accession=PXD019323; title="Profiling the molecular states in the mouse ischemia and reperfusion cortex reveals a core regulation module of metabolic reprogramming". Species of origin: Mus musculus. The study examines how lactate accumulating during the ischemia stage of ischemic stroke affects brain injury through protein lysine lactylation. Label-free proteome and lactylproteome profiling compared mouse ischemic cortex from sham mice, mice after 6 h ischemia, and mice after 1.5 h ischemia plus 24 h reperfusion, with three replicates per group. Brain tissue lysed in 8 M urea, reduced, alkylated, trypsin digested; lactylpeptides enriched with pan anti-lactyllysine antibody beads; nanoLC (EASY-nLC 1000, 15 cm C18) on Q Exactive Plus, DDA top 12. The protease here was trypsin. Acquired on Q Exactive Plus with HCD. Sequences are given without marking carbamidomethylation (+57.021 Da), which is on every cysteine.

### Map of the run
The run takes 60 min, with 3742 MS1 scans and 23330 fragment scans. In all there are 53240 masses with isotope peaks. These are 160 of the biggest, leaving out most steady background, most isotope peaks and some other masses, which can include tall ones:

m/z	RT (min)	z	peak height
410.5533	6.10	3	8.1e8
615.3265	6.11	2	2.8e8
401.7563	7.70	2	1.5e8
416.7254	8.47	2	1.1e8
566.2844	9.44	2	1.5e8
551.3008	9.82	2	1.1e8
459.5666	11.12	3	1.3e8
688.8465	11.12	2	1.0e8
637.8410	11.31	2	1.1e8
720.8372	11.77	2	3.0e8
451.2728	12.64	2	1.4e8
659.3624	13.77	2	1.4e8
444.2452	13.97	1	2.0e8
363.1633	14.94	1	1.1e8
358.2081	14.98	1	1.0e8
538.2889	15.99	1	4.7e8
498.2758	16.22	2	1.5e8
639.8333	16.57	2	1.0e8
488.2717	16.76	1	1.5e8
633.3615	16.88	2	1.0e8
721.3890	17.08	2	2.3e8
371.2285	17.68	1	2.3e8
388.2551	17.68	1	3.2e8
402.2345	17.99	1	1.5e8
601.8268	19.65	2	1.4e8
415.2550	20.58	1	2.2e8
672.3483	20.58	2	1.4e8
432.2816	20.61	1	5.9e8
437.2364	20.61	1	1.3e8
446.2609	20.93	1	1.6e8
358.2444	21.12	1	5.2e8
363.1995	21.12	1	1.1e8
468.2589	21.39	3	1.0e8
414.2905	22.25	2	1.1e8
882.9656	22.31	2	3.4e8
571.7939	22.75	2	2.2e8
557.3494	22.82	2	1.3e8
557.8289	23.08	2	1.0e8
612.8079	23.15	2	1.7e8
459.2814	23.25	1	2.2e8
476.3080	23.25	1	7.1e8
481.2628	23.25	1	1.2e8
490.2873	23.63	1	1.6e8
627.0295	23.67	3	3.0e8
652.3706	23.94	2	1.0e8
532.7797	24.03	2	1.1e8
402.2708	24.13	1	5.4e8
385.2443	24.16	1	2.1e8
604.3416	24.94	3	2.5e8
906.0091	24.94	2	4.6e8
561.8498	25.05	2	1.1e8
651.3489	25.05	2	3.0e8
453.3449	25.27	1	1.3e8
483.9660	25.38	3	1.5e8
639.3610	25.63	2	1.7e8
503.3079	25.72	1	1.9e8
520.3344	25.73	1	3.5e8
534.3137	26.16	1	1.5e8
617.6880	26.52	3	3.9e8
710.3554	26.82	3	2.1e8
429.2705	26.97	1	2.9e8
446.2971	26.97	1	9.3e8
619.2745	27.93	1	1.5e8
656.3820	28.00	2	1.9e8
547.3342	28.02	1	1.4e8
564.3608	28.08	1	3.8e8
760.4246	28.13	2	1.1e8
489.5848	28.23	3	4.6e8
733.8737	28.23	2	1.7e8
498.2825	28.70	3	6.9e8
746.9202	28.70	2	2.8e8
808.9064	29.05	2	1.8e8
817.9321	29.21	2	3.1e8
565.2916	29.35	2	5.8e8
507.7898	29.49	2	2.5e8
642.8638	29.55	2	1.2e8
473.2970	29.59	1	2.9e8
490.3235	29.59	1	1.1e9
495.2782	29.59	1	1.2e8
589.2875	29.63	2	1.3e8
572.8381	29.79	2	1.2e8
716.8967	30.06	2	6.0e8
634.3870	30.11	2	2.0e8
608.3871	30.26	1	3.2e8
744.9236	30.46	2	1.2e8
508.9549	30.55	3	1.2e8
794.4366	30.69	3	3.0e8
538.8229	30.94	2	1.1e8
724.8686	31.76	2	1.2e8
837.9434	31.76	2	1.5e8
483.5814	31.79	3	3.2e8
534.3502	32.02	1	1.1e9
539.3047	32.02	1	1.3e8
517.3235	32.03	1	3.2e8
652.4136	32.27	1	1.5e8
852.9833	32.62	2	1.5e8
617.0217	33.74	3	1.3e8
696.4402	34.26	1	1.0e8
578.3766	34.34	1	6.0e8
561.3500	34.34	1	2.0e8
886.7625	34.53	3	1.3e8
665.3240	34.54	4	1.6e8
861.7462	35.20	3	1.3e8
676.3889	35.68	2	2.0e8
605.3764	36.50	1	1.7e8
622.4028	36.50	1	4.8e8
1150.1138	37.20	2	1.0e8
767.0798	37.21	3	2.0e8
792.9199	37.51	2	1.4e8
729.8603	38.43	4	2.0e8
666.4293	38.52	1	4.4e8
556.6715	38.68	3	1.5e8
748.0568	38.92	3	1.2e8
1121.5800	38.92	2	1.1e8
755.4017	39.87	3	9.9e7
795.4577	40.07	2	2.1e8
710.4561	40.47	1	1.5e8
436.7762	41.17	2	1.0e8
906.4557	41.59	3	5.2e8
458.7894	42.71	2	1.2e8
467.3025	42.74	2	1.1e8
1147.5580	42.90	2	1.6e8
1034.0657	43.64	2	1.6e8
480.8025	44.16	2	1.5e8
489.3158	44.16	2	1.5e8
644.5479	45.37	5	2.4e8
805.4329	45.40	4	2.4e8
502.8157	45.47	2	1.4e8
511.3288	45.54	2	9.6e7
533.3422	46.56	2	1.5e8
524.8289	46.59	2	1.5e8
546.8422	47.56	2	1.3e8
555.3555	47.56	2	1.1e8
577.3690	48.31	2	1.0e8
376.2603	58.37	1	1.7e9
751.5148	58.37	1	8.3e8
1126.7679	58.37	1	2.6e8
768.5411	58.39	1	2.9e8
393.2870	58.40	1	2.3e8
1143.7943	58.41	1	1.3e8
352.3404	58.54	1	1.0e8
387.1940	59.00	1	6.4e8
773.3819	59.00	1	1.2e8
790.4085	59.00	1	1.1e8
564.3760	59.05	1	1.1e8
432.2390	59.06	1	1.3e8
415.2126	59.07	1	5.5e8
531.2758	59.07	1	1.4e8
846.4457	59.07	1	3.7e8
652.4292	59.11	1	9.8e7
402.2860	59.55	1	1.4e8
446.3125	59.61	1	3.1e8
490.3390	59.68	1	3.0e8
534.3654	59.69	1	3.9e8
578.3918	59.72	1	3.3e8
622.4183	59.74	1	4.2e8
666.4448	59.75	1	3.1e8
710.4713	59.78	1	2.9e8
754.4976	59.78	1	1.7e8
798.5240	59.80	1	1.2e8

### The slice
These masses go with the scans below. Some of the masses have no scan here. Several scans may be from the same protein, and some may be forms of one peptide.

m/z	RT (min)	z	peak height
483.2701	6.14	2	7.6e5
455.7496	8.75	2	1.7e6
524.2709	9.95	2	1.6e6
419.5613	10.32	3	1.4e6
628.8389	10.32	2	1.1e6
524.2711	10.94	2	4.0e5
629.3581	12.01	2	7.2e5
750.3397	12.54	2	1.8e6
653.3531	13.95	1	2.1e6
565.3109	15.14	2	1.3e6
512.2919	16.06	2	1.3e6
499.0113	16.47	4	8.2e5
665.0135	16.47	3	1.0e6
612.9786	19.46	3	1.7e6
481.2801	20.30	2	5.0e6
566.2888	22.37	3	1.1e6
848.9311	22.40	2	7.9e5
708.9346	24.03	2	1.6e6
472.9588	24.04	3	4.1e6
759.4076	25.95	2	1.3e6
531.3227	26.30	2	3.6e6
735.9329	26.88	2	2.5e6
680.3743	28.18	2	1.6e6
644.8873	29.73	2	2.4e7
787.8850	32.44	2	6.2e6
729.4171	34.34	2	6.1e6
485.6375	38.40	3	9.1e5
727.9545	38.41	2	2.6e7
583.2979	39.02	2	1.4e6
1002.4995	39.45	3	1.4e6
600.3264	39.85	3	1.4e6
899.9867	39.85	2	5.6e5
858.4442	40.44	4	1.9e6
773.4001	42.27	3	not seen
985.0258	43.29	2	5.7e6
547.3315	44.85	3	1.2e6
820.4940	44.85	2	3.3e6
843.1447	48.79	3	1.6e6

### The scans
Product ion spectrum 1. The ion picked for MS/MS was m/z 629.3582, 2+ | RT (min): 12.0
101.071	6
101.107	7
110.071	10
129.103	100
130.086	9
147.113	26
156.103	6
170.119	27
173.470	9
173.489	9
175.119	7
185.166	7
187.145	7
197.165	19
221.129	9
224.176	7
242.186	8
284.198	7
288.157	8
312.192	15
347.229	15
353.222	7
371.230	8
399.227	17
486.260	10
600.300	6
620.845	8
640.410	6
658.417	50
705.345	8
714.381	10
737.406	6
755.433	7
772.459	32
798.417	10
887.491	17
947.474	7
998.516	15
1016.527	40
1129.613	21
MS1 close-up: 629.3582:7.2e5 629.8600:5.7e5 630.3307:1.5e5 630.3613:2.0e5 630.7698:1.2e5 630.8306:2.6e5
Call: KLEDNPK(+86.04)SLK, probability 85%
From: Elongation factor 1-alpha 2 (Eef1a2, P62631)
Fragment ions: 101.107 -> a1; 129.103 -> y1-18; 130.086 -> y1-17; 147.113 -> y1; 224.176 -> b2-18; 242.186 -> b2; 284.198 -> internal PK(+86.04)-28; 312.192 -> internal PK(+86.04); 347.229 -> y3; 353.222 -> b3-18; 371.230 -> b3; 399.227 -> internal PK(+86.04)S; 486.260 -> b4; 600.300 -> b5; 620.845 -> precursor-17^2; 640.410 -> y5-18; 658.417 -> y5; 755.433 -> y6-17; 772.459 -> y6; 887.491 -> y7; 998.516 -> b8; 1016.527 -> y8; 1129.613 -> y9

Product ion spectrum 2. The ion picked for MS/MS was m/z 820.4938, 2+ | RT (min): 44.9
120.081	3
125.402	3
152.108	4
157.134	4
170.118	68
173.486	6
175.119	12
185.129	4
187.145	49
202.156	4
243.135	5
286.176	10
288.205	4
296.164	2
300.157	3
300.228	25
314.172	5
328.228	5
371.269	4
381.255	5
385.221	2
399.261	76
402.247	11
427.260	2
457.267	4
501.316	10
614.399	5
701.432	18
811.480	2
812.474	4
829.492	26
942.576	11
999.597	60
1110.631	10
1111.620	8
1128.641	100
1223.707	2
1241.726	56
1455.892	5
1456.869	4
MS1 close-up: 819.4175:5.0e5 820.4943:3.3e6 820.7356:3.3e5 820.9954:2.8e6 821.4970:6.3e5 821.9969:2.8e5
Call: LAK(+86.04)IEGLQSLVNLR, probability 90%
From: Protein phosphatase 1 regulatory subunit 7 (Ppp1r7, Q3UM45)
Fragment ions: 157.134 -> a2; 175.119 -> y1; 185.129 -> b2; 243.135 -> internal IE; 286.176 -> internal AK(+86.04); 288.205 -> y2; 300.157 -> internal IEG; 371.269 -> a3; 381.255 -> b3-18; 385.221 -> y3-17; 399.261 -> b3; 402.247 -> y3; 457.267 -> internal K(+86.04)IE; 501.316 -> y4; 614.399 -> y5; 701.432 -> y6; 829.492 -> y7; 942.576 -> y8; 999.597 -> y9; 1110.631 -> y10-18; 1111.620 -> y10-17; 1128.641 -> y10; 1223.707 -> y11-18; 1241.726 -> y11

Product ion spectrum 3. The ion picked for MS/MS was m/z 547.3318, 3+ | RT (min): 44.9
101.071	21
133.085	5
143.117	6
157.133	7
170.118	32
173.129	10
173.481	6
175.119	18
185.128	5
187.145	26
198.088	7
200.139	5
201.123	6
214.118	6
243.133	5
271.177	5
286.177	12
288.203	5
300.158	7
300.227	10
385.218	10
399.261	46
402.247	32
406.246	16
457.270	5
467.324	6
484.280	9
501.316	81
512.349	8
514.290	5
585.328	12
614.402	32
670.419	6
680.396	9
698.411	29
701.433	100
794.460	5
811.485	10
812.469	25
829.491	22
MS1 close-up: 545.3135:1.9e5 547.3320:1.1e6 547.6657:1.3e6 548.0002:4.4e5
Same neutral mass as scan 2, at another charge and at about the same time. The peaks in common include scan 2's b3, y1, y2, y3, y4, y5, y6 and y7.
Call: LAK(+86.04)IEGLQSLVNLR, probability 90%
From: Protein phosphatase 1 regulatory subunit 7 (Ppp1r7, Q3UM45)
Fragment ions: 101.071 -> immonium Q; 157.133 -> a2; 173.129 -> internal SL-28; 175.119 -> y1; 185.128 -> b2; 201.123 -> internal SL; 214.118 -> internal VN; 243.133 -> internal IE; 271.177 -> y2-17; 286.177 -> internal AK(+86.04); 288.203 -> y2; 300.158 -> internal IEG; 385.218 -> y3-17; 399.261 -> b3; 402.247 -> y3; 406.246 -> b7^2; 457.270 -> internal K(+86.04)IE; 501.316 -> y4; 512.349 -> b4; 514.290 -> internal K(+86.04)IEG; 614.402 -> y5; 670.419 -> a6; 680.396 -> b6-18; 698.411 -> b6; 701.433 -> y6; 794.460 -> b7-17; 811.485 -> b7; 812.469 -> y7-17; 829.491 -> y7

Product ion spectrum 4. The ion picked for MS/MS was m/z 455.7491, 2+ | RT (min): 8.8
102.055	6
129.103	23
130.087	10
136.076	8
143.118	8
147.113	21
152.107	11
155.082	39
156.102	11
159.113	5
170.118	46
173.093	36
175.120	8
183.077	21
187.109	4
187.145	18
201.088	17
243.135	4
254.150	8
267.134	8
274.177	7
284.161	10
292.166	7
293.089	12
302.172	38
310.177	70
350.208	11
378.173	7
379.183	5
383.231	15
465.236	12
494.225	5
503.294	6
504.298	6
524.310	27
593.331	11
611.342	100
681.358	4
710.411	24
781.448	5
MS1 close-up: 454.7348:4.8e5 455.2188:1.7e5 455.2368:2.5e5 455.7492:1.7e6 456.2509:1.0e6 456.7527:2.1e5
Call: EAVSK(+86.04)YK, probability 90%
From: Transcription factor A, mitochondrial (Tfam, P40630)
Fragment ions: 102.055 -> a1; 129.103 -> y1-18; 130.087 -> y1-17; 136.076 -> immonium Y; 147.113 -> y1; 159.113 -> internal VS-28; 173.093 -> a2; 183.077 -> b2-18; 187.109 -> internal VS; 201.088 -> b2; 274.177 -> internal SK(+86.04)-28; 284.161 -> internal SK(+86.04)-18; 292.166 -> y2-18; 302.172 -> internal SK(+86.04); 310.177 -> y2; 465.236 -> internal SK(+86.04)Y; 524.310 -> y3; 593.331 -> y4-18; 611.342 -> y4; 710.411 -> y5; 781.448 -> y6

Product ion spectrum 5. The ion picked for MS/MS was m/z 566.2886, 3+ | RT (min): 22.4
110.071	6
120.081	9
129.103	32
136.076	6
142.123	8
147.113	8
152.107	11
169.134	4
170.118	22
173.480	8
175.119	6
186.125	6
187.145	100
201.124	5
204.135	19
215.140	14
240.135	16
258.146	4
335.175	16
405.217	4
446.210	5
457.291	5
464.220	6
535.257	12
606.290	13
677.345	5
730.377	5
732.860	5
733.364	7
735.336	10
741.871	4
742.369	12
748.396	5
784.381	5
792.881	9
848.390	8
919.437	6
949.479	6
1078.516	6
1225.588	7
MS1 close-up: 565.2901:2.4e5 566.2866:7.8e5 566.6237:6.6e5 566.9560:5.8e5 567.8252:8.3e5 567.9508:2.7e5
Call: TIEKFEK(+86.04)EAAEMGK, probability 90%
From: Elongation factor 1-alpha 2 (Eef1a2, P62631) (or a close relative)
Fragment ions: 120.081 -> immonium F; 129.103 -> y1-18; 147.113 -> y1; 186.125 -> y2-18; 187.145 -> a2; 204.135 -> y2; 215.140 -> b2; 240.135 -> internal EK-18; 258.146 -> internal EK; 335.175 -> y3; 405.217 -> internal EKF; 446.210 -> y4-18; 464.220 -> y4; 535.257 -> y5; 606.290 -> y6; 677.345 -> y11^2; 730.377 -> b6-18; 732.860 -> y12-18^2; 733.364 -> y12-18^2 13C; 735.336 -> y7; 741.871 -> y12^2; 748.396 -> b6; 949.479 -> y8; 1078.516 -> y9; 1225.588 -> y10

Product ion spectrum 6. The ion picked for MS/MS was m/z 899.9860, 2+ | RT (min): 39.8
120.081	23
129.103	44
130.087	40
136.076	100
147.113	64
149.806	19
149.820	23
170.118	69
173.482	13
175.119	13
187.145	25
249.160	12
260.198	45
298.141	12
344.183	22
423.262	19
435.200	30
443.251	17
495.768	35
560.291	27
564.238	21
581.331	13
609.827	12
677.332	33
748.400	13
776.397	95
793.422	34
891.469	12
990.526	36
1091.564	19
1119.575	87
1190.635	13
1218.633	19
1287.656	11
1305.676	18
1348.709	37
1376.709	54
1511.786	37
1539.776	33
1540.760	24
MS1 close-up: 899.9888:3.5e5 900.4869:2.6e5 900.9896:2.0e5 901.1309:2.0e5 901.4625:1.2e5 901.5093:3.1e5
Call: RYDEIVK(+86.04)EVSAYIK, probability 90%
From: Elongation factor 1-alpha 2 (Eef1a2, P62631)
Fragment ions: 129.103 -> y1-18; 130.087 -> y1-17; 136.076 -> immonium Y; 147.113 -> y1; 260.198 -> y2; 344.183 -> internal K(+86.04)E; 423.262 -> y3; 435.200 -> b3; 443.251 -> internal VK(+86.04)E; 495.768 -> b7^2; 560.291 -> b8^2; 564.238 -> b4; 581.331 -> y5; 609.827 -> b9^2; 677.332 -> b5; 748.400 -> a6; 776.397 -> b6; 891.469 -> precursor-17^2; 990.526 -> b7; 1119.575 -> b8; 1218.633 -> b9; 1287.656 -> b10-18; 1305.676 -> b10; 1348.709 -> a11; 1376.709 -> b11; 1511.786 -> a12; 1539.776 -> b12

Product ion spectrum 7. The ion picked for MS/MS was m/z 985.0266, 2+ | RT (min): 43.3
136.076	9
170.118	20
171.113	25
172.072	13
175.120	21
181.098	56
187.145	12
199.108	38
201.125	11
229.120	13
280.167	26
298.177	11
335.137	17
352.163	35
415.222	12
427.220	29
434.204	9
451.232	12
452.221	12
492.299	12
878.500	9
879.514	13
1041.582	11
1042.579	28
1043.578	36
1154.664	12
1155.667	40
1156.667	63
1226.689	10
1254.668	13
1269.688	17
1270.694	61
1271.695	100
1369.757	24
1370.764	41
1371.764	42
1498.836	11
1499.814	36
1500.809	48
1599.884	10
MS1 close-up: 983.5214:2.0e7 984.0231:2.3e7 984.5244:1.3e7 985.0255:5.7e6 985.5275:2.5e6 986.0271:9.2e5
Call: not identified

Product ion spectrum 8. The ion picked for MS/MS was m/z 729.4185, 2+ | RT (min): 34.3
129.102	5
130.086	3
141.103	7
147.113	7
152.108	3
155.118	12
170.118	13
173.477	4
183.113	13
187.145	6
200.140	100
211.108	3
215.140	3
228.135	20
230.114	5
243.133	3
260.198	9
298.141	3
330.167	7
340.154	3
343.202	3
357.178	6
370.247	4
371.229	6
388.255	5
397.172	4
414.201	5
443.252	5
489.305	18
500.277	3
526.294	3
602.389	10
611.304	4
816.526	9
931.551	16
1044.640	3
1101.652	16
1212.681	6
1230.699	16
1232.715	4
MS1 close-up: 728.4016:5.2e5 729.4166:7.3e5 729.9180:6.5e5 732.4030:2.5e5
Call: NIEGIDK(+86.04)LTQLK, probability 90%
From: Protein phosphatase 1 regulatory subunit 7 (Ppp1r7, Q3UM45)
Fragment ions: 129.102 -> y1-18; 130.086 -> y1-17; 147.113 -> y1; 187.145 -> internal LT-28; 200.140 -> a2; 211.108 -> b2-17; 215.140 -> internal LT; 228.135 -> b2; 230.114 -> internal TQ; 243.133 -> internal IE; 260.198 -> y2; 330.167 -> internal DK(+86.04); 340.154 -> b3-17; 343.202 -> internal LTQ; 357.178 -> b3; 370.247 -> y3-18; 371.229 -> y3-17; 388.255 -> y3; 397.172 -> b4-17; 414.201 -> b4; 443.252 -> internal IDK(+86.04); 489.305 -> y4; 500.277 -> internal GIDK(+86.04); 602.389 -> y5; 816.526 -> y6; 931.551 -> y7; 1044.640 -> y8; 1101.652 -> y9; 1212.681 -> y10-18; 1230.699 -> y10

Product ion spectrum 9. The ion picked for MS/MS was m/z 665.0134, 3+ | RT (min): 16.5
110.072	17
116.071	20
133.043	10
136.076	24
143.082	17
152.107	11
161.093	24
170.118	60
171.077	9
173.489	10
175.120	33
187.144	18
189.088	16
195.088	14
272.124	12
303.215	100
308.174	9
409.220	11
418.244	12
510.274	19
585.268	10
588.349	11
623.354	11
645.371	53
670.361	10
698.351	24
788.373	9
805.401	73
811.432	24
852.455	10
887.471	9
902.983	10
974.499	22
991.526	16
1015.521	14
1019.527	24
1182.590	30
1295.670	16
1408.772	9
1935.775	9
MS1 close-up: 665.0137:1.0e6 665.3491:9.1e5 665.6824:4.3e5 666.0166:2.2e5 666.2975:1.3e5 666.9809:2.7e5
Call: STTTGHLIYK(+86.04)CGGIDKR, probability 90%
From: Elongation factor 1-alpha 2 (Eef1a2, P62631) (or a close relative)
Fragment ions: 110.072 -> immonium H; 133.043 -> immonium C(cam); 136.076 -> immonium Y; 161.093 -> a2; 171.077 -> b2-18; 175.120 -> y1; 189.088 -> b2; 195.088 -> internal GH; 272.124 -> b3-18; 303.215 -> y2; 308.174 -> internal GHL; 409.220 -> internal TGHL; 418.244 -> y3; 510.274 -> y8^2; 585.268 -> b6; 588.349 -> y5; 645.371 -> y6; 698.351 -> b7; 788.373 -> y7-17; 805.401 -> y7; 811.432 -> b8; 852.455 -> y14^2; 902.983 -> y15^2; 974.499 -> b9; 1019.527 -> y8; 1182.590 -> y9; 1295.670 -> y10; 1408.772 -> y11

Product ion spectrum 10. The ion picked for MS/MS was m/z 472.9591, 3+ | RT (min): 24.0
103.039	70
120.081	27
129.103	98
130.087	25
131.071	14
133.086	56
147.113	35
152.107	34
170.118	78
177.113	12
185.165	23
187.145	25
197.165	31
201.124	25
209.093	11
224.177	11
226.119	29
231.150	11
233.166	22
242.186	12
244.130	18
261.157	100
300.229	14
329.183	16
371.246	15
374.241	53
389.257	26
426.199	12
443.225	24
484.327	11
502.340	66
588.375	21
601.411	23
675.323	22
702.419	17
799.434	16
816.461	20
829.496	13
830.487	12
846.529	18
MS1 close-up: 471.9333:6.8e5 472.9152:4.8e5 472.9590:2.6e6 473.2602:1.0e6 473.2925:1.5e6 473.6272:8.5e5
Call: KLFLVNNK(+86.04)INK, probability 90%
From: Protein phosphatase 1 regulatory subunit 7 (Ppp1r7, Q3UM45)
Fragment ions: 120.081 -> immonium F; 129.103 -> y1-18; 130.087 -> y1-17; 147.113 -> y1; 224.177 -> b2-18; 242.186 -> b2; 244.130 -> y2-17; 261.157 -> y2; 329.183 -> internal NK(+86.04); 371.246 -> b3-18; 374.241 -> y3; 389.257 -> b3; 443.225 -> internal NNK(+86.04); 484.327 -> b4-18; 502.340 -> b4; 588.375 -> y4; 601.411 -> b5; 702.419 -> y5; 799.434 -> y6-17; 816.461 -> y6; 829.496 -> b7

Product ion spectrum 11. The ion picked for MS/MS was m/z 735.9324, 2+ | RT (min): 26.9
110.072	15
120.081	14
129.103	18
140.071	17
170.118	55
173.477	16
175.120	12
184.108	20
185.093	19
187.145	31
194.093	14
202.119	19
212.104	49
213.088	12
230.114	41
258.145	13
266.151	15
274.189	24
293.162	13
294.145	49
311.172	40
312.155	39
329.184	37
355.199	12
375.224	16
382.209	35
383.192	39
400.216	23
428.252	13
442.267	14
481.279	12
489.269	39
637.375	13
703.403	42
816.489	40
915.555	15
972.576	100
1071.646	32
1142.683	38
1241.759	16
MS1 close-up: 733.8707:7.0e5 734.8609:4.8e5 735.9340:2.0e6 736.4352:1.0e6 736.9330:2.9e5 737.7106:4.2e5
Call: QTVAVGVIK(+86.04)NVEK, probability 90%
From: Elongation factor 1-alpha 2 (Eef1a2, P62631)
Fragment ions: 129.103 -> y1-18; 202.119 -> a2; 212.104 -> b2-18; 213.088 -> b2-17; 230.114 -> b2; 258.145 -> y2-18; 311.172 -> b3-18; 312.155 -> b3-17; 329.184 -> b3; 375.224 -> y3; 382.209 -> b4-18; 383.192 -> b4-17; 400.216 -> b4; 428.252 -> internal K(+86.04)NV; 442.267 -> internal IK(+86.04)N; 481.279 -> b5-18; 489.269 -> y4; 637.375 -> b7-18; 703.403 -> y5; 816.489 -> y6; 915.555 -> y7; 972.576 -> y8; 1071.646 -> y9; 1142.683 -> y10; 1241.759 -> y11

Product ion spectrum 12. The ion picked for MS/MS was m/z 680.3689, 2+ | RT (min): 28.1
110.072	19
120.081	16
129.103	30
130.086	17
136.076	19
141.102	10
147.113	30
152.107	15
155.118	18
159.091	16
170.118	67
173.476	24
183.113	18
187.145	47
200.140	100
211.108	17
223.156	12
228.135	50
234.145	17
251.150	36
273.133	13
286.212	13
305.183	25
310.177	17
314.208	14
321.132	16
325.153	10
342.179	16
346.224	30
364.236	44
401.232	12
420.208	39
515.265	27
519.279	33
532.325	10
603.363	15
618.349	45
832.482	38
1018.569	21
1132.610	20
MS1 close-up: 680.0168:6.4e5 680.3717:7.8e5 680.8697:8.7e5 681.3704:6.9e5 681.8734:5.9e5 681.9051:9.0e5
Call: NLNWK(+86.04)VVDASK, probability 90%
From: Thymidylate kinase (Dtymk, P97930)
Fragment ions: 129.103 -> y1-18; 130.086 -> y1-17; 147.113 -> y1; 159.091 -> immonium W; 200.140 -> a2; 211.108 -> b2-17; 228.135 -> b2; 234.145 -> y2; 286.212 -> internal K(+86.04)V-28; 305.183 -> y3; 314.208 -> internal K(+86.04)V; 325.153 -> b3-17; 342.179 -> b3; 420.208 -> y4; 515.265 -> internal NWK(+86.04); 519.279 -> y5; 618.349 -> y6; 832.482 -> y7; 1018.569 -> y8; 1132.610 -> y9

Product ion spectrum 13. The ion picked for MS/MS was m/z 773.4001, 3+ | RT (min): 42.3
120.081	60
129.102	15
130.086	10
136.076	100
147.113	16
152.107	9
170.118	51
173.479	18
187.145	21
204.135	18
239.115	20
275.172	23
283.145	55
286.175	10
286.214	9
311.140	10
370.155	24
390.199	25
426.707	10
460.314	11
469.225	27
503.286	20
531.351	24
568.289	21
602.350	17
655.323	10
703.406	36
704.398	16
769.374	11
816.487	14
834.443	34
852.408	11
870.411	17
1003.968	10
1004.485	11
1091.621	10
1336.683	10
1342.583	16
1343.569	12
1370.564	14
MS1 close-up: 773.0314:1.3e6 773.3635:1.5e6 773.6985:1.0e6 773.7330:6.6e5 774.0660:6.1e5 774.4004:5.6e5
Call: THMVVSNTLEDFQK(+86.04)VLDAGK, probability 90%
From: Bifunctional glutamate/proline--tRNA ligase (Eprs1, Q8CGC7)
Fragment ions: 120.081 -> immonium F; 129.102 -> y1-18; 130.086 -> y1-17; 147.113 -> y1; 204.135 -> y2; 239.115 -> b2; 275.172 -> y3; 286.175 -> internal VVS; 370.155 -> b3; 390.199 -> y4; 426.707 -> b8-18^2; 469.225 -> b4; 503.286 -> y5; 568.289 -> b5; 602.350 -> y6; 655.323 -> b6; 769.374 -> b7; 816.487 -> y7; 852.408 -> b8-18; 870.411 -> b8; 1091.621 -> y9

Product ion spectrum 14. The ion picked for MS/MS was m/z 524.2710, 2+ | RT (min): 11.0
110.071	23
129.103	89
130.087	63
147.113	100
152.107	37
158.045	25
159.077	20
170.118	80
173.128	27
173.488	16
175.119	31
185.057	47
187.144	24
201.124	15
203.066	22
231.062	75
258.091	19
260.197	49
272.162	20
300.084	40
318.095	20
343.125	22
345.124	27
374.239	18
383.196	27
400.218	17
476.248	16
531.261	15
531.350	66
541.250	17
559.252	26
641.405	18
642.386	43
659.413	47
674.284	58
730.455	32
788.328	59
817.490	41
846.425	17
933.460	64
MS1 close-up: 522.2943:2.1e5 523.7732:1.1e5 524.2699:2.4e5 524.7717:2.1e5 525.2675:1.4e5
Call: DDSAQGK(+86.04)LK, probability 90%
From: Transcription factor A, mitochondrial (Tfam, P40630)
Fragment ions: 129.103 -> y1-18; 130.087 -> y1-17; 147.113 -> y1; 159.077 -> internal SA; 203.066 -> a2; 231.062 -> b2; 260.197 -> y2; 272.162 -> internal GK(+86.04); 300.084 -> b3-18; 318.095 -> b3; 400.218 -> internal QGK(+86.04); 531.350 -> y4; 642.386 -> y5-17; 659.413 -> y5; 730.455 -> y6; 817.490 -> y7

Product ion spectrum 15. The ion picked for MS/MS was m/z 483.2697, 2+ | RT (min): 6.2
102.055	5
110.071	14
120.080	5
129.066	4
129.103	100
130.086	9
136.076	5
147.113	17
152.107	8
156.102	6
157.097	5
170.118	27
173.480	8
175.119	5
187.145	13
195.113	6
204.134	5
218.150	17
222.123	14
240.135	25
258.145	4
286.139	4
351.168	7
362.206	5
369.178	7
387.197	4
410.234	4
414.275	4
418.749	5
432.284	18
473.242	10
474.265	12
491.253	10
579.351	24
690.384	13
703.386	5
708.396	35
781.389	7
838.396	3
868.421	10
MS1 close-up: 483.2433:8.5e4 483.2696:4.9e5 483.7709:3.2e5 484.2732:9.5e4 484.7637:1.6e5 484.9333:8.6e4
Call: EKEFK(+86.04)AK, probability 90%
From: V-type proton ATPase subunit G 1 (Atp6v1g1, Q9CR51)
Fragment ions: 102.055 -> a1; 120.080 -> immonium F; 129.103 -> y1-18; 130.086 -> y1-17; 147.113 -> y1; 218.150 -> y2; 240.135 -> b2-18; 258.145 -> b2; 362.206 -> internal FK(+86.04); 369.178 -> b3-18; 410.234 -> y6-17^2; 414.275 -> y3-18; 418.749 -> y6^2; 432.284 -> y3; 473.242 -> internal EFK(+86.04)-18; 474.265 -> precursor-18^2; 491.253 -> internal EFK(+86.04); 579.351 -> y4; 690.384 -> y5-18; 708.396 -> y5

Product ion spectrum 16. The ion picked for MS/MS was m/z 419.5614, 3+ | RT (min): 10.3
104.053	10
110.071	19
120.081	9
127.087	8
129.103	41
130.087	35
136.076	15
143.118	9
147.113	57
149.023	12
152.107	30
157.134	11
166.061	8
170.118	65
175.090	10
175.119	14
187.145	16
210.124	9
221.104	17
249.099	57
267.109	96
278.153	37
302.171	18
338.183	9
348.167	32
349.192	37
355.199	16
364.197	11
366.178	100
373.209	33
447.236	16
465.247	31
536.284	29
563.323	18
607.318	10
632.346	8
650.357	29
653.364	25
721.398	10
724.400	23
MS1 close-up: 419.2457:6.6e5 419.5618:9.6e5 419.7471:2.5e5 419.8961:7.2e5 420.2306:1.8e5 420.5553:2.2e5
Call: EHVVAASK(+86.04)AMK, probability 90%
From: Eukaryotic translation initiation factor 3 subunit C (Eif3c, Q8R1B4)
Fragment ions: 104.053 -> immonium M; 110.071 -> immonium H; 129.103 -> y1-18; 130.087 -> y1-17; 147.113 -> y1; 249.099 -> b2-18; 267.109 -> b2; 278.153 -> y2; 302.171 -> internal SK(+86.04); 338.183 -> a3; 348.167 -> b3-18; 349.192 -> y3; 355.199 -> internal ASK(+86.04)-18; 366.178 -> b3; 373.209 -> internal ASK(+86.04); 447.236 -> b4-18; 465.247 -> b4; 536.284 -> b5; 563.323 -> y4; 607.318 -> b6; 632.346 -> y5-18; 650.357 -> y5; 721.398 -> y6

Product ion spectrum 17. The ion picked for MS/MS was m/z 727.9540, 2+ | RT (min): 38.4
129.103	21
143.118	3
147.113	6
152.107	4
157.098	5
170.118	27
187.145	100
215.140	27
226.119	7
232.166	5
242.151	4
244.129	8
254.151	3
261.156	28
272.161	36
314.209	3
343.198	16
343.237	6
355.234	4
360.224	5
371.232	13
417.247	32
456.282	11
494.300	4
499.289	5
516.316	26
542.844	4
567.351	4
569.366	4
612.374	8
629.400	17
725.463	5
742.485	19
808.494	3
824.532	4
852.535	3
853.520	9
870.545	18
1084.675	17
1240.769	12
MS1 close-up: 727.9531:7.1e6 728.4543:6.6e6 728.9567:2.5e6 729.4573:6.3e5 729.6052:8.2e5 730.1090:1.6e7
Call: TLGVK(+86.04)QLIVGVNK, probability 90%
From: Elongation factor 1-alpha 2 (Eef1a2, P62631) (or a close relative)
Fragment ions: 129.103 -> y1-18; 147.113 -> y1; 157.098 -> internal GV; 187.145 -> a2; 215.140 -> b2; 242.151 -> internal QL; 244.129 -> y2-17; 254.151 -> b3-18; 261.156 -> y2; 272.161 -> b3; 314.209 -> internal VK(+86.04); 343.198 -> y3-17; 343.237 -> a4; 355.234 -> internal QLI; 360.224 -> y3; 371.232 -> b4; 417.247 -> y4; 456.282 -> internal K(+86.04)QL; 499.289 -> y5-17; 516.316 -> y5; 542.844 -> y9^2; 567.351 -> b5-18; 569.366 -> internal K(+86.04)QLI; 612.374 -> y6-17; 629.400 -> y6; 725.463 -> y7-17; 742.485 -> y7; 808.494 -> b7-18; 853.520 -> y8-17; 870.545 -> y8; 1084.675 -> y9; 1240.769 -> y11

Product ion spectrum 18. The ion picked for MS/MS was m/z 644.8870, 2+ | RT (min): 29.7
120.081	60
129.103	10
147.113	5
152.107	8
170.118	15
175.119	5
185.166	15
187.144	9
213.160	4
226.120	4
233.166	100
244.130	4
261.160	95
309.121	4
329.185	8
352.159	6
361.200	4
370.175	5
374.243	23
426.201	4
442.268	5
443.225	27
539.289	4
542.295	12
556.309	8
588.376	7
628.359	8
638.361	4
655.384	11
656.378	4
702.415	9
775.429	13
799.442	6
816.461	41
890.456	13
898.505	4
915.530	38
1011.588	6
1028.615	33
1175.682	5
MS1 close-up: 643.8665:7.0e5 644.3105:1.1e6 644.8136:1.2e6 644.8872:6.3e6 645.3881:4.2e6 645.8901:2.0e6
Call: LFLVNNK(+86.04)INK, probability 45% or LFLVNNKINK(+86.04), probability 15%
From: Protein phosphatase 1 regulatory subunit 7 (Ppp1r7, Q3UM45), if the peptide is right
Fragment ions for the first candidate: 120.081 -> immonium F; 129.103 -> y1-18; 147.113 -> y1; 185.166 -> internal LV-28; 213.160 -> internal LV; 233.166 -> a2; 244.130 -> y2-17; 261.160 -> b2; 329.185 -> internal NK(+86.04); 374.243 -> b3; 442.268 -> internal NK(+86.04)I; 443.225 -> internal NNK(+86.04); 542.295 -> internal VNNK(+86.04); 556.309 -> internal NNK(+86.04)I; 588.376 -> y4; 702.415 -> y5; 816.461 -> y6; 898.505 -> b7-17; 915.530 -> b7; 1011.588 -> b8-17; 1028.615 -> b8; 1175.682 -> y9

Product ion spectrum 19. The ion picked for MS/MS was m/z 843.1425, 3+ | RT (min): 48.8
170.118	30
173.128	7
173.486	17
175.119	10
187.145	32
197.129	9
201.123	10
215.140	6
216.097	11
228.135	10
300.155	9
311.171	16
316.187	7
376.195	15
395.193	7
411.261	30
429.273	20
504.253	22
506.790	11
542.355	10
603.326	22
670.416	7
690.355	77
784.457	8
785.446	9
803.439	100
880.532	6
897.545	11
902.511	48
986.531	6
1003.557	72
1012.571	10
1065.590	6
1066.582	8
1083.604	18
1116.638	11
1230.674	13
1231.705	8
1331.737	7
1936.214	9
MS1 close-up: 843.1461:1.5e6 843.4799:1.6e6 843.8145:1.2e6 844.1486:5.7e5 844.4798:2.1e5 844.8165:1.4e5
Call: ITK(+86.04)LQNLDALTNLTVLSVQSNR, probability 90%
From: Protein phosphatase 1 regulatory subunit 7 (Ppp1r7, Q3UM45)
Fragment ions: 173.128 -> internal TV-28; 175.119 -> y1; 187.145 -> a2; 197.129 -> b2-18; 201.123 -> internal TV; 215.140 -> b2; 216.097 -> internal TN; 228.135 -> internal NL; 300.155 -> internal LDA; 316.187 -> internal TK(+86.04); 376.195 -> y3; 411.261 -> b3-18; 429.273 -> b3; 504.253 -> y4; 506.790 -> b8^2; 542.355 -> b4; 603.326 -> y5; 670.416 -> b5; 690.355 -> y6; 784.457 -> b6; 803.439 -> y7; 897.545 -> b7; 902.511 -> y8; 986.531 -> y9-17; 1003.557 -> y9; 1012.571 -> b8; 1065.590 -> b9-18; 1066.582 -> b9-17; 1083.604 -> b9; 1116.638 -> y10; 1230.674 -> y11; 1331.737 -> y12

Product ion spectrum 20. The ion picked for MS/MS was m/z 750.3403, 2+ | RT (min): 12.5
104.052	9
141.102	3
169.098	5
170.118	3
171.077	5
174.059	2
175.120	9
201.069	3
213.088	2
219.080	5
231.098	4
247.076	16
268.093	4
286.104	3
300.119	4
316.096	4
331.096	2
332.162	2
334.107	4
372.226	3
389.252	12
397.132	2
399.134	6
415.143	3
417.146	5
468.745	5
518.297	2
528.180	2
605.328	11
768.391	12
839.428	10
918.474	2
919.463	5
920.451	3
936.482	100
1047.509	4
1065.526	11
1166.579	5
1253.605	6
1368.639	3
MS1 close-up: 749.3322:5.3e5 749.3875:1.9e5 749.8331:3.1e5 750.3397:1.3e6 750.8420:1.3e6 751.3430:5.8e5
Call: MDSTEPAYSEK(+86.04)R, probability 90%
From: Elongation factor 1-alpha 2 (Eef1a2, P62631)
Fragment ions: 104.052 -> immonium M; 141.102 -> internal PA-28; 169.098 -> internal PA; 175.120 -> y1; 213.088 -> internal TE-18; 219.080 -> a2; 231.098 -> internal TE; 247.076 -> b2; 316.096 -> b3-18; 332.162 -> internal PAY; 334.107 -> b3; 372.226 -> y2-17; 389.252 -> y2; 417.146 -> b4-18; 468.745 -> y7^2; 518.297 -> y3; 605.328 -> y4; 768.391 -> y5; 839.428 -> y6; 918.474 -> y7-18; 919.463 -> y7-17; 936.482 -> y7; 1047.509 -> y8-18; 1065.526 -> y8; 1166.579 -> y9; 1253.605 -> y10; 1368.639 -> y11

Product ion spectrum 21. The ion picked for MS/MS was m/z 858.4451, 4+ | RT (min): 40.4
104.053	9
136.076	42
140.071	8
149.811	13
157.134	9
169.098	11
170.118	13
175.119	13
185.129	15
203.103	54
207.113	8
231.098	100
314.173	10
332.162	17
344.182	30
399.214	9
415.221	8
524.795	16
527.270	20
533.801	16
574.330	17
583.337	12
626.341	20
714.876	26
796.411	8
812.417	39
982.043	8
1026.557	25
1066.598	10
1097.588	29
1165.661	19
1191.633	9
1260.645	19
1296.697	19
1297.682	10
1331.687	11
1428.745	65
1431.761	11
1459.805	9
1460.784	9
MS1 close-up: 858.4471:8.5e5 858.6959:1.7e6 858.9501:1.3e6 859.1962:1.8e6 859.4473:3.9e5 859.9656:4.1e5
Call: TELAEPIAIRPTSETVMYPAYAK(+86.04)WVQSHR, probability 90%
From: Bifunctional glutamate/proline--tRNA ligase (Eprs1, Q8CGC7)
Fragment ions: 104.053 -> immonium M; 136.076 -> immonium Y; 157.134 -> internal LA-28; 169.098 -> internal PA; 175.119 -> y1; 185.129 -> internal LA; 203.103 -> a2; 231.098 -> b2; 314.173 -> internal ELA; 332.162 -> internal TVM; 344.182 -> b3; 399.214 -> y3; 415.221 -> b4; 527.270 -> y4; 626.341 -> y5; 714.876 -> y11^2; 796.411 -> y12^2; 812.417 -> y6; 1026.557 -> y7; 1097.588 -> y8; 1260.645 -> y9; 1331.687 -> y10; 1428.745 -> y11

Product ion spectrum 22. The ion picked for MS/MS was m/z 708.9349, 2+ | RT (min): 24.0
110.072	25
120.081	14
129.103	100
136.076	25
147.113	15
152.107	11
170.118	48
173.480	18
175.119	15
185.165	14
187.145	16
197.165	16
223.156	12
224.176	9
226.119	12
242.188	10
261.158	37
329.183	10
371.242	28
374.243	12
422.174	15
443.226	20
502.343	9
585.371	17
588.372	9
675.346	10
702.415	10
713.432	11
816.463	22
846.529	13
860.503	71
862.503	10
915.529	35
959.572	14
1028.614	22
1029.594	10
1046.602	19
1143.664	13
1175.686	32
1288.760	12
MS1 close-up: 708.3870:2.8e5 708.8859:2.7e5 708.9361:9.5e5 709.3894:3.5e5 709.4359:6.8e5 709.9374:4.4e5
Same neutral mass as scan 10, in a different charge state and at about the same time. Recurring here: that scan's b2, b4, y1, y2, y3, y4, y5 and y6.
Call: KLFLVNNK(+86.04)INK, probability 90%
From: Protein phosphatase 1 regulatory subunit 7 (Ppp1r7, Q3UM45)
Fragment ions: 120.081 -> immonium F; 129.103 -> y1-18; 147.113 -> y1; 224.176 -> b2-18; 242.188 -> b2; 261.158 -> y2; 371.242 -> b3-18; 374.243 -> y3; 443.226 -> internal NNK(+86.04); 502.343 -> b4; 588.372 -> y4; 702.415 -> y5; 816.463 -> y6; 915.529 -> y7; 1028.614 -> y8; 1175.686 -> y9; 1288.760 -> y10

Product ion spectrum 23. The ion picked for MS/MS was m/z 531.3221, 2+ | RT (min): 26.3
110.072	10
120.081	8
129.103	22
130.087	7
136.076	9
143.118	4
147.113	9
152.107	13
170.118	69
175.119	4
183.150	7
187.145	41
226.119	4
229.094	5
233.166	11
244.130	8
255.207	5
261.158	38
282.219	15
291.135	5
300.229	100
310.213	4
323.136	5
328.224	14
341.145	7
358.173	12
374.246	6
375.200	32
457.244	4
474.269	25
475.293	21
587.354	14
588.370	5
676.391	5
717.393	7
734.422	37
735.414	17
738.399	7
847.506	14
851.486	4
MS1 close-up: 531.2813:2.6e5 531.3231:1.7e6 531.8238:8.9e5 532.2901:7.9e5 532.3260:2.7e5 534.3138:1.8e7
Call: K(+86.04)LFLVNNK, probability 90%
From: Protein phosphatase 1 regulatory subunit 7 (Ppp1r7, Q3UM45)
Fragment ions: 120.081 -> immonium F; 129.103 -> y1-18; 130.087 -> y1-17; 147.113 -> y1; 187.145 -> a1; 229.094 -> internal NN; 244.130 -> y2-17; 261.158 -> y2; 300.229 -> a2; 310.213 -> b2-18; 328.224 -> b2; 358.173 -> y3-17; 374.246 -> internal LFL; 375.200 -> y3; 457.244 -> y4-17; 474.269 -> y4; 475.293 -> b3; 587.354 -> y5; 717.393 -> y6-17; 734.422 -> y6; 847.506 -> y7

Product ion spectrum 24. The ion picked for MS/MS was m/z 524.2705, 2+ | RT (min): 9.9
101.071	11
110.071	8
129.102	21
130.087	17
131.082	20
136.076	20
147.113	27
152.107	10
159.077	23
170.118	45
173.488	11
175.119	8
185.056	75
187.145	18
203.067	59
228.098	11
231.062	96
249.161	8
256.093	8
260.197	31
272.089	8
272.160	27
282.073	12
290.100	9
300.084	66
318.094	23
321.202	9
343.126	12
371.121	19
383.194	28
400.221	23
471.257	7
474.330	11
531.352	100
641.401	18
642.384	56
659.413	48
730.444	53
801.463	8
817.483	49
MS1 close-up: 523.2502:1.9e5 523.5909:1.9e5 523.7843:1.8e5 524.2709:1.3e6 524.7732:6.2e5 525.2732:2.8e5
The same precursor as scan 14. The peaks in common include that scan's b2, b3, y1, y2, y4, y5, y6 and y7.
Call: DDSAQGK(+86.04)LK, probability 90%
From: Transcription factor A, mitochondrial (Tfam, P40630)
Fragment ions: 101.071 -> immonium Q; 129.102 -> y1-18; 130.087 -> y1-17; 131.082 -> internal SA-28; 147.113 -> y1; 159.077 -> internal SA; 203.067 -> a2; 231.062 -> b2; 260.197 -> y2; 272.160 -> internal GK(+86.04); 290.100 -> a3; 300.084 -> b3-18; 318.094 -> b3; 371.121 -> b4-18; 400.221 -> internal QGK(+86.04); 471.257 -> internal AQGK(+86.04); 474.330 -> y3; 531.352 -> y4; 642.384 -> y5-17; 659.413 -> y5; 730.444 -> y6; 817.483 -> y7

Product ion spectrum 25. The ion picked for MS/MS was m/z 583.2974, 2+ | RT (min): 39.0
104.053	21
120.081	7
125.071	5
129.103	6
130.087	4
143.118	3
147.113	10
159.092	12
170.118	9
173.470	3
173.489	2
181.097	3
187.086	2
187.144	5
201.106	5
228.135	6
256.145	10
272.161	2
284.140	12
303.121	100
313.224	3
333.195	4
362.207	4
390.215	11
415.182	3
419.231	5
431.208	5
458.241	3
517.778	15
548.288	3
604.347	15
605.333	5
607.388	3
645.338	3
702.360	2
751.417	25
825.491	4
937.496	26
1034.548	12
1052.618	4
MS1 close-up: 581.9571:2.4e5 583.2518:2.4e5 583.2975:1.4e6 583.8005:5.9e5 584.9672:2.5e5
Call: MPWFK(+86.04)GWK, probability 90%
From: Elongation factor 1-alpha 2 (Eef1a2, P62631) (or a close relative)
Fragment ions: 104.053 -> immonium M; 120.081 -> immonium F; 129.103 -> y1-18; 130.087 -> y1-17; 147.113 -> y1; 159.092 -> immonium W; 201.106 -> a2; 256.145 -> internal PW-28; 272.161 -> internal K(+86.04)G; 284.140 -> internal PW; 333.195 -> y2; 362.207 -> internal FK(+86.04); 390.215 -> y3; 415.182 -> b3; 419.231 -> internal FK(+86.04)G; 431.208 -> internal PWF; 458.241 -> internal K(+86.04)GW; 517.778 -> y7^2; 548.288 -> internal WFK(+86.04); 604.347 -> y4; 645.338 -> internal PWFK(+86.04); 702.360 -> internal PWFK(+86.04)G; 751.417 -> y5; 937.496 -> y6; 1034.548 -> y7

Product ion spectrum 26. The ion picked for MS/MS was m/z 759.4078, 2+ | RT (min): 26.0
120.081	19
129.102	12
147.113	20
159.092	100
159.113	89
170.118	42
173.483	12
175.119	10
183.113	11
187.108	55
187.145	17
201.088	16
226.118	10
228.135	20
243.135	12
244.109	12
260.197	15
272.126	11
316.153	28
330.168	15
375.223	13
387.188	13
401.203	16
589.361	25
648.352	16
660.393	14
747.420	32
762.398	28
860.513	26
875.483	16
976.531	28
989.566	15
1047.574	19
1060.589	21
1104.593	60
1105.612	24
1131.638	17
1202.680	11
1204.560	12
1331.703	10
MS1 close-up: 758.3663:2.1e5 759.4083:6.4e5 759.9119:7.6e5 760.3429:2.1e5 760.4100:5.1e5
Call: SVEAAAELSAK(+86.04)DLK, probability 90%
From: Ptms protein (Ptms, Q66JR8)
Fragment ions: 129.102 -> y1-18; 147.113 -> y1; 159.113 -> a2; 187.108 -> b2; 201.088 -> internal EA; 243.135 -> internal EL; 260.197 -> y2; 272.126 -> internal EAA; 316.153 -> b3; 330.168 -> internal K(+86.04)D; 375.223 -> y3; 387.188 -> b4; 401.203 -> internal AK(+86.04)D; 589.361 -> y4; 660.393 -> y5; 747.420 -> y6; 860.513 -> y7; 989.566 -> y8; 1060.589 -> y9; 1131.638 -> y10; 1202.680 -> y11; 1331.703 -> y12

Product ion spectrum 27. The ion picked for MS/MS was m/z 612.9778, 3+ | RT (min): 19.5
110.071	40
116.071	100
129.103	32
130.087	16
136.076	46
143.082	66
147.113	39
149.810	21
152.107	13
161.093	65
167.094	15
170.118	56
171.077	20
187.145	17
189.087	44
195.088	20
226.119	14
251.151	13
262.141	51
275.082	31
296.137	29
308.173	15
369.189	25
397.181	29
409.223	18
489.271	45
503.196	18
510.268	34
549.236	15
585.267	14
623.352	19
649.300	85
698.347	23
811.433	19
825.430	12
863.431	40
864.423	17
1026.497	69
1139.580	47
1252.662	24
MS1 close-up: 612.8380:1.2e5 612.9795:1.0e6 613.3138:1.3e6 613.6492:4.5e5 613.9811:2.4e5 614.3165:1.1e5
Against scan 9, the neutral mass is about 156.11 Da lighter. Shared peaks include that scan's b2, b6, b7 and b8. Shifted by that mass: scan 9's y2 to 147.113 (y1 here), y3 to 262.141 (y2 here), y6 to 489.271 (y5 here), y7 to 649.300 (y6 here), y8 to 863.431 (y7 here).
Call: STTTGHLIYK(+86.04)CGGIDK, probability 90%
From: Elongation factor 1-alpha 2 (Eef1a2, P62631) (or a close relative)
Fragment ions: 110.071 -> immonium H; 129.103 -> y1-18; 130.087 -> y1-17; 136.076 -> immonium Y; 147.113 -> y1; 161.093 -> a2; 167.094 -> internal GH-28; 171.077 -> b2-18; 189.087 -> b2; 195.088 -> internal GH; 251.151 -> internal HL; 262.141 -> y2; 275.082 -> internal CGG; 296.137 -> internal TGH; 308.173 -> internal GHL; 397.181 -> internal TTGH; 409.223 -> internal TGHL; 489.271 -> y5; 585.267 -> b6; 649.300 -> y6; 698.347 -> b7; 811.433 -> b8; 863.431 -> y7; 1026.497 -> y8; 1139.580 -> y9; 1252.662 -> y10

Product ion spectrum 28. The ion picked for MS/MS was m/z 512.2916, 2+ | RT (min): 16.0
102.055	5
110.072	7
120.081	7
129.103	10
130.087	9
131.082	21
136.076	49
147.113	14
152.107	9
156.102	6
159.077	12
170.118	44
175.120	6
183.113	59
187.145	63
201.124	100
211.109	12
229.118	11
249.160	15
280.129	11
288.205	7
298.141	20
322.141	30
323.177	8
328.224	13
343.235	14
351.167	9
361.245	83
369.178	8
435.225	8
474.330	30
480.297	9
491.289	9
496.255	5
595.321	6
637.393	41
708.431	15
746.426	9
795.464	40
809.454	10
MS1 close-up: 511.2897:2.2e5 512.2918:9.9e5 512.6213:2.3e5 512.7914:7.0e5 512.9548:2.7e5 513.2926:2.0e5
Call: EVSAYIK(+86.04)K, probability 90%
From: Elongation factor 1-alpha 2 (Eef1a2, P62631)
Fragment ions: 102.055 -> a1; 129.103 -> y1-18; 130.087 -> y1-17; 131.082 -> internal SA-28; 136.076 -> immonium Y; 147.113 -> y1; 159.077 -> internal SA; 201.124 -> a2; 211.109 -> b2-18; 229.118 -> b2; 298.141 -> b3-18; 322.141 -> internal SAY; 328.224 -> internal IK(+86.04); 343.235 -> y2-18; 361.245 -> y2; 369.178 -> b4-18; 435.225 -> internal SAYI; 474.330 -> y3; 491.289 -> internal YIK(+86.04); 637.393 -> y4; 708.431 -> y5; 795.464 -> y6

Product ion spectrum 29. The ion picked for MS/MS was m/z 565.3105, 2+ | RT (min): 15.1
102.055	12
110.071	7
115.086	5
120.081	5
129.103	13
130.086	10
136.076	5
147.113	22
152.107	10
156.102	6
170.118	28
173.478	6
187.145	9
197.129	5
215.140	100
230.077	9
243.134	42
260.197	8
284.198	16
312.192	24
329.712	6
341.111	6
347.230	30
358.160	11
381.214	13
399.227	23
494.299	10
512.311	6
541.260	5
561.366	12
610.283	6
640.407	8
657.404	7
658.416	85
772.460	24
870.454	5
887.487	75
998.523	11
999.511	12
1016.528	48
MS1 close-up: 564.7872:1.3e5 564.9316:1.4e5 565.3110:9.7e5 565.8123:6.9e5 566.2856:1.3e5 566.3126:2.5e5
Compared with scan 1, the neutral mass is about 128.10 Da lighter. Shared peaks include scan 1's y1, y3, y5, y6, y7 and y8. Shifted by that mass: that scan's b3 to 243.134 (b2 here), b4 to 358.160 (b3 here).
Call: LEDNPK(+86.04)SLK, probability 90%
From: Elongation factor 1-alpha 2 (Eef1a2, P62631)
Fragment ions: 102.055 -> immonium E; 129.103 -> y1-18; 130.086 -> y1-17; 147.113 -> y1; 215.140 -> a2; 230.077 -> internal DN; 243.134 -> b2; 260.197 -> y2; 284.198 -> internal PK(+86.04)-28; 312.192 -> internal PK(+86.04); 329.712 -> y5^2; 347.230 -> y3; 358.160 -> b3; 381.214 -> internal PK(+86.04)S-18; 399.227 -> internal PK(+86.04)S; 512.311 -> internal PK(+86.04)SL; 541.260 -> internal DNPK(+86.04); 561.366 -> y4; 640.407 -> y5-18; 658.416 -> y5; 772.460 -> y6; 870.454 -> y7-17; 887.487 -> y7; 998.523 -> y8-18; 999.511 -> y8-17; 1016.528 -> y8

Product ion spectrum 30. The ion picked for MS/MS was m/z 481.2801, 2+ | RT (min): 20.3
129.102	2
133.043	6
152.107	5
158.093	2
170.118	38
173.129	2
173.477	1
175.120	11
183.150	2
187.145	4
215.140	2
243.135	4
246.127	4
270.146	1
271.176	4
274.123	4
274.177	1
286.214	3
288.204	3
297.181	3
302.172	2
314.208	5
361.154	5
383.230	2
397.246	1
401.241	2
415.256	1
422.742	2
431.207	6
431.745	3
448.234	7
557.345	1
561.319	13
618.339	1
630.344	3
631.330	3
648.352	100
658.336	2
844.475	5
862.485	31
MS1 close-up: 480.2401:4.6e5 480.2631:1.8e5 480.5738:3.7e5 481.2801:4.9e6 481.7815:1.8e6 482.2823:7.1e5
Call: VK(+86.04)SLCLR, probability 90%
From: Protein phosphatase 1 regulatory subunit 7 (Ppp1r7, Q3UM45)
Fragment ions: 133.043 -> immonium C(cam); 158.093 -> y1-17; 175.120 -> y1; 246.127 -> internal LC-28; 271.176 -> y2-17; 274.123 -> internal LC; 274.177 -> internal K(+86.04)S-28; 286.214 -> a2; 288.204 -> y2; 297.181 -> b2-17; 302.172 -> internal K(+86.04)S; 314.208 -> b2; 361.154 -> internal SLC; 383.230 -> b3-18; 397.246 -> internal K(+86.04)SL-18; 401.241 -> b3; 415.256 -> internal K(+86.04)SL; 422.742 -> y6-18^2; 431.207 -> y3-17; 431.745 -> y6^2; 448.234 -> y3; 561.319 -> y4; 630.344 -> y5-18; 631.330 -> y5-17; 648.352 -> y5; 844.475 -> y6-18; 862.485 -> y6

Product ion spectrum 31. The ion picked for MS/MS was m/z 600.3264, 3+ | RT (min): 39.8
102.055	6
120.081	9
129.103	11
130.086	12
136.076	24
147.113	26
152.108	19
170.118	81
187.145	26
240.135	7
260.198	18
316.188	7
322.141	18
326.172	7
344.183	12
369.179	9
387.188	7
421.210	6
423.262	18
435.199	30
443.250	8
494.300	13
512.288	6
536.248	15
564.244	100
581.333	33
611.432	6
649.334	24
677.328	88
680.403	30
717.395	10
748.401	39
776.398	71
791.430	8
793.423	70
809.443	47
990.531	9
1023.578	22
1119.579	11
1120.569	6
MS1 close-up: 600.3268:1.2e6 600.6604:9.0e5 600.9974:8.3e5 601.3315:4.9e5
Same neutral mass as scan 6, at another charge and at about the same time. Shared peaks include scan 6's b5, b6, b7, b8, y1, y2, y3 and y5.
Call: RYDEIVK(+86.04)EVSAYIK, probability 90%
From: Elongation factor 1-alpha 2 (Eef1a2, P62631)
Fragment ions: 102.055 -> immonium E; 129.103 -> y1-18; 130.086 -> y1-17; 136.076 -> immonium Y; 147.113 -> y1; 260.198 -> y2; 316.188 -> internal K(+86.04)E-28; 322.141 -> internal SAY; 326.172 -> internal K(+86.04)E-18; 344.183 -> internal K(+86.04)E; 387.188 -> internal EVSA; 421.210 -> internal VSAY; 423.262 -> y3; 435.199 -> b3; 443.250 -> internal VK(+86.04)E; 494.300 -> y4; 512.288 -> y8^2; 536.248 -> a4; 564.244 -> b4; 581.333 -> y5; 649.334 -> a5; 677.328 -> b5; 680.403 -> y6; 748.401 -> a6; 776.398 -> b6; 791.430 -> y7-18; 809.443 -> y7; 990.531 -> b7; 1023.578 -> y8; 1119.579 -> b8

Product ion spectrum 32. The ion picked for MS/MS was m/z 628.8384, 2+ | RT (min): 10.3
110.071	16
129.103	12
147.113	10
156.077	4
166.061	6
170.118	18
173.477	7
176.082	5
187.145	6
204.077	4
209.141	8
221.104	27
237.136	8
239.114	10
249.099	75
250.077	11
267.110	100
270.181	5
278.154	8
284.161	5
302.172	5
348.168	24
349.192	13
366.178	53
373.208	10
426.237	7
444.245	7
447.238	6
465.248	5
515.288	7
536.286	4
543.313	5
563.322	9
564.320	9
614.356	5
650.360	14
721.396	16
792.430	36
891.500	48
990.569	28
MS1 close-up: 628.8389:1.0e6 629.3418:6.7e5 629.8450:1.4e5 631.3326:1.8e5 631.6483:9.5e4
The same neutral mass as scan 16, at another charge and at about the same time. Shared peaks include that scan's b4, b5, y1, y2, y3, y4, y5 and y6.
Call: EHVVAASK(+86.04)AMK, probability 90%
From: Eukaryotic translation initiation factor 3 subunit C (Eif3c, Q8R1B4)
Fragment ions: 110.071 -> immonium H; 129.103 -> y1-18; 147.113 -> y1; 209.141 -> internal HV-28; 237.136 -> internal HV; 239.114 -> a2; 249.099 -> b2-18; 267.110 -> b2; 270.181 -> internal VVA; 278.154 -> y2; 284.161 -> internal SK(+86.04)-18; 302.172 -> internal SK(+86.04); 348.168 -> b3-18; 349.192 -> y3; 366.178 -> b3; 373.208 -> internal ASK(+86.04); 444.245 -> internal AASK(+86.04); 447.238 -> b4-18; 465.248 -> b4; 536.286 -> b5; 563.322 -> y4; 564.320 -> y10^2; 650.360 -> y5; 721.396 -> y6; 792.430 -> y7; 891.500 -> y8; 990.569 -> y9

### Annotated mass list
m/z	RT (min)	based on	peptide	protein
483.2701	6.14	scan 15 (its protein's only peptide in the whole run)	EKEFK(+86.04)AK	Atp6v1g1 (rests on one peptide)
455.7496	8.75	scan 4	EAVSK(+86.04)YK	Tfam
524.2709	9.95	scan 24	DDSAQGK(+86.04)LK	Tfam
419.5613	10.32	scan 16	EHVVAASK(+86.04)AMK	Eif3c
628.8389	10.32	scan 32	EHVVAASK(+86.04)AMK	Eif3c
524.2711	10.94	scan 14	DDSAQGK(+86.04)LK	Tfam
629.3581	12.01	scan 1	KLEDNPK(+86.04)SLK	Eef1a2
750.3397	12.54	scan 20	MDSTEPAYSEK(+86.04)R	Eef1a2
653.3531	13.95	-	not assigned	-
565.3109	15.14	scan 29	LEDNPK(+86.04)SLK	Eef1a2
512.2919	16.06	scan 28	EVSAYIK(+86.04)K	Eef1a2
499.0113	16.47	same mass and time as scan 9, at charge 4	STTTGHLIYK(+86.04)CGGIDKR	Eef1a2 (or a close relative)
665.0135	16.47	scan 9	STTTGHLIYK(+86.04)CGGIDKR	Eef1a2 (or a close relative)
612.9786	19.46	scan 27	STTTGHLIYK(+86.04)CGGIDK	Eef1a2 (or a close relative)
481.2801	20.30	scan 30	VK(+86.04)SLCLR	Ppp1r7
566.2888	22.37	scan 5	TIEKFEK(+86.04)EAAEMGK	Eef1a2 (or a close relative)
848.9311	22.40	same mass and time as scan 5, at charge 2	TIEKFEK(+86.04)EAAEMGK	Eef1a2 (or a close relative)
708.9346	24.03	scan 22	KLFLVNNK(+86.04)INK	Ppp1r7
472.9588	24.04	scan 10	KLFLVNNK(+86.04)INK	Ppp1r7
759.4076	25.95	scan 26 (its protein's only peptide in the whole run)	SVEAAAELSAK(+86.04)DLK	Ptms (rests on one peptide)
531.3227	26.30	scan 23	K(+86.04)LFLVNNK	Ppp1r7
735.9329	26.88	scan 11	QTVAVGVIK(+86.04)NVEK	Eef1a2
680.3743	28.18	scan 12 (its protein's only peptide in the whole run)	NLNWK(+86.04)VVDASK	Dtymk (rests on one peptide)
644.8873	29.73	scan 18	LFLVNNK(+86.04)INK (only a guess)	Ppp1r7, if the peptide is right
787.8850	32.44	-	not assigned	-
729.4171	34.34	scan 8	NIEGIDK(+86.04)LTQLK	Ppp1r7
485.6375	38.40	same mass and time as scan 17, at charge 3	TLGVK(+86.04)QLIVGVNK	Eef1a2 (or a close relative)
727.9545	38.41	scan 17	TLGVK(+86.04)QLIVGVNK	Eef1a2 (or a close relative)
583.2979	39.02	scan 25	MPWFK(+86.04)GWK	Eef1a2 (or a close relative)
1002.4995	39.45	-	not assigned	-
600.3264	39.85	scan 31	RYDEIVK(+86.04)EVSAYIK	Eef1a2
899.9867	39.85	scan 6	RYDEIVK(+86.04)EVSAYIK	Eef1a2
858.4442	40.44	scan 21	TELAEPIAIRPTSETVMYPAYAK(+86.04)WVQSHR	Eprs1
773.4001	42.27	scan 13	THMVVSNTLEDFQK(+86.04)VLDAGK	Eprs1
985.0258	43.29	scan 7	not assigned	-
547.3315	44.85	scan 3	LAK(+86.04)IEGLQSLVNLR	Ppp1r7
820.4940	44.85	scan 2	LAK(+86.04)IEGLQSLVNLR	Ppp1r7
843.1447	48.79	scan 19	ITK(+86.04)LQNLDALTNLTVLSVQSNR	Ppp1r7

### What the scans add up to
- Scans 1, 5, 6, 9, 11, 17, 20, 25, 27, 28, 29 and 31: 11 peptides of Elongation factor 1-alpha 2 (Eef1a2, P62631). These scans cover residues 21-51, 142-180, 208-215, 386-395 and 431-443 of its 463 residues. 5 of the peptides could also come from a close relative.
- Scans 2, 3, 8, 10, 19, 22, 23 and 30: 6 peptides of Protein phosphatase 1 regulatory subunit 7 (Ppp1r7, Q3UM45). These scans cover residues 101-107, 157-179 and 221-256 of its 361 residues. Scan 18 may belong here too.
- Scans 4, 14 and 24: 2 peptides of Transcription factor A, mitochondrial (Tfam, P40630). These scans cover residues 111-117 and 174-182 of its 243 residues.
- Scans 13 and 21: 2 peptides of Bifunctional glutamate/proline--tRNA ligase (Eprs1, Q8CGC7). These scans cover residues 1110-1138 and 1422-1441 of its 1512 residues.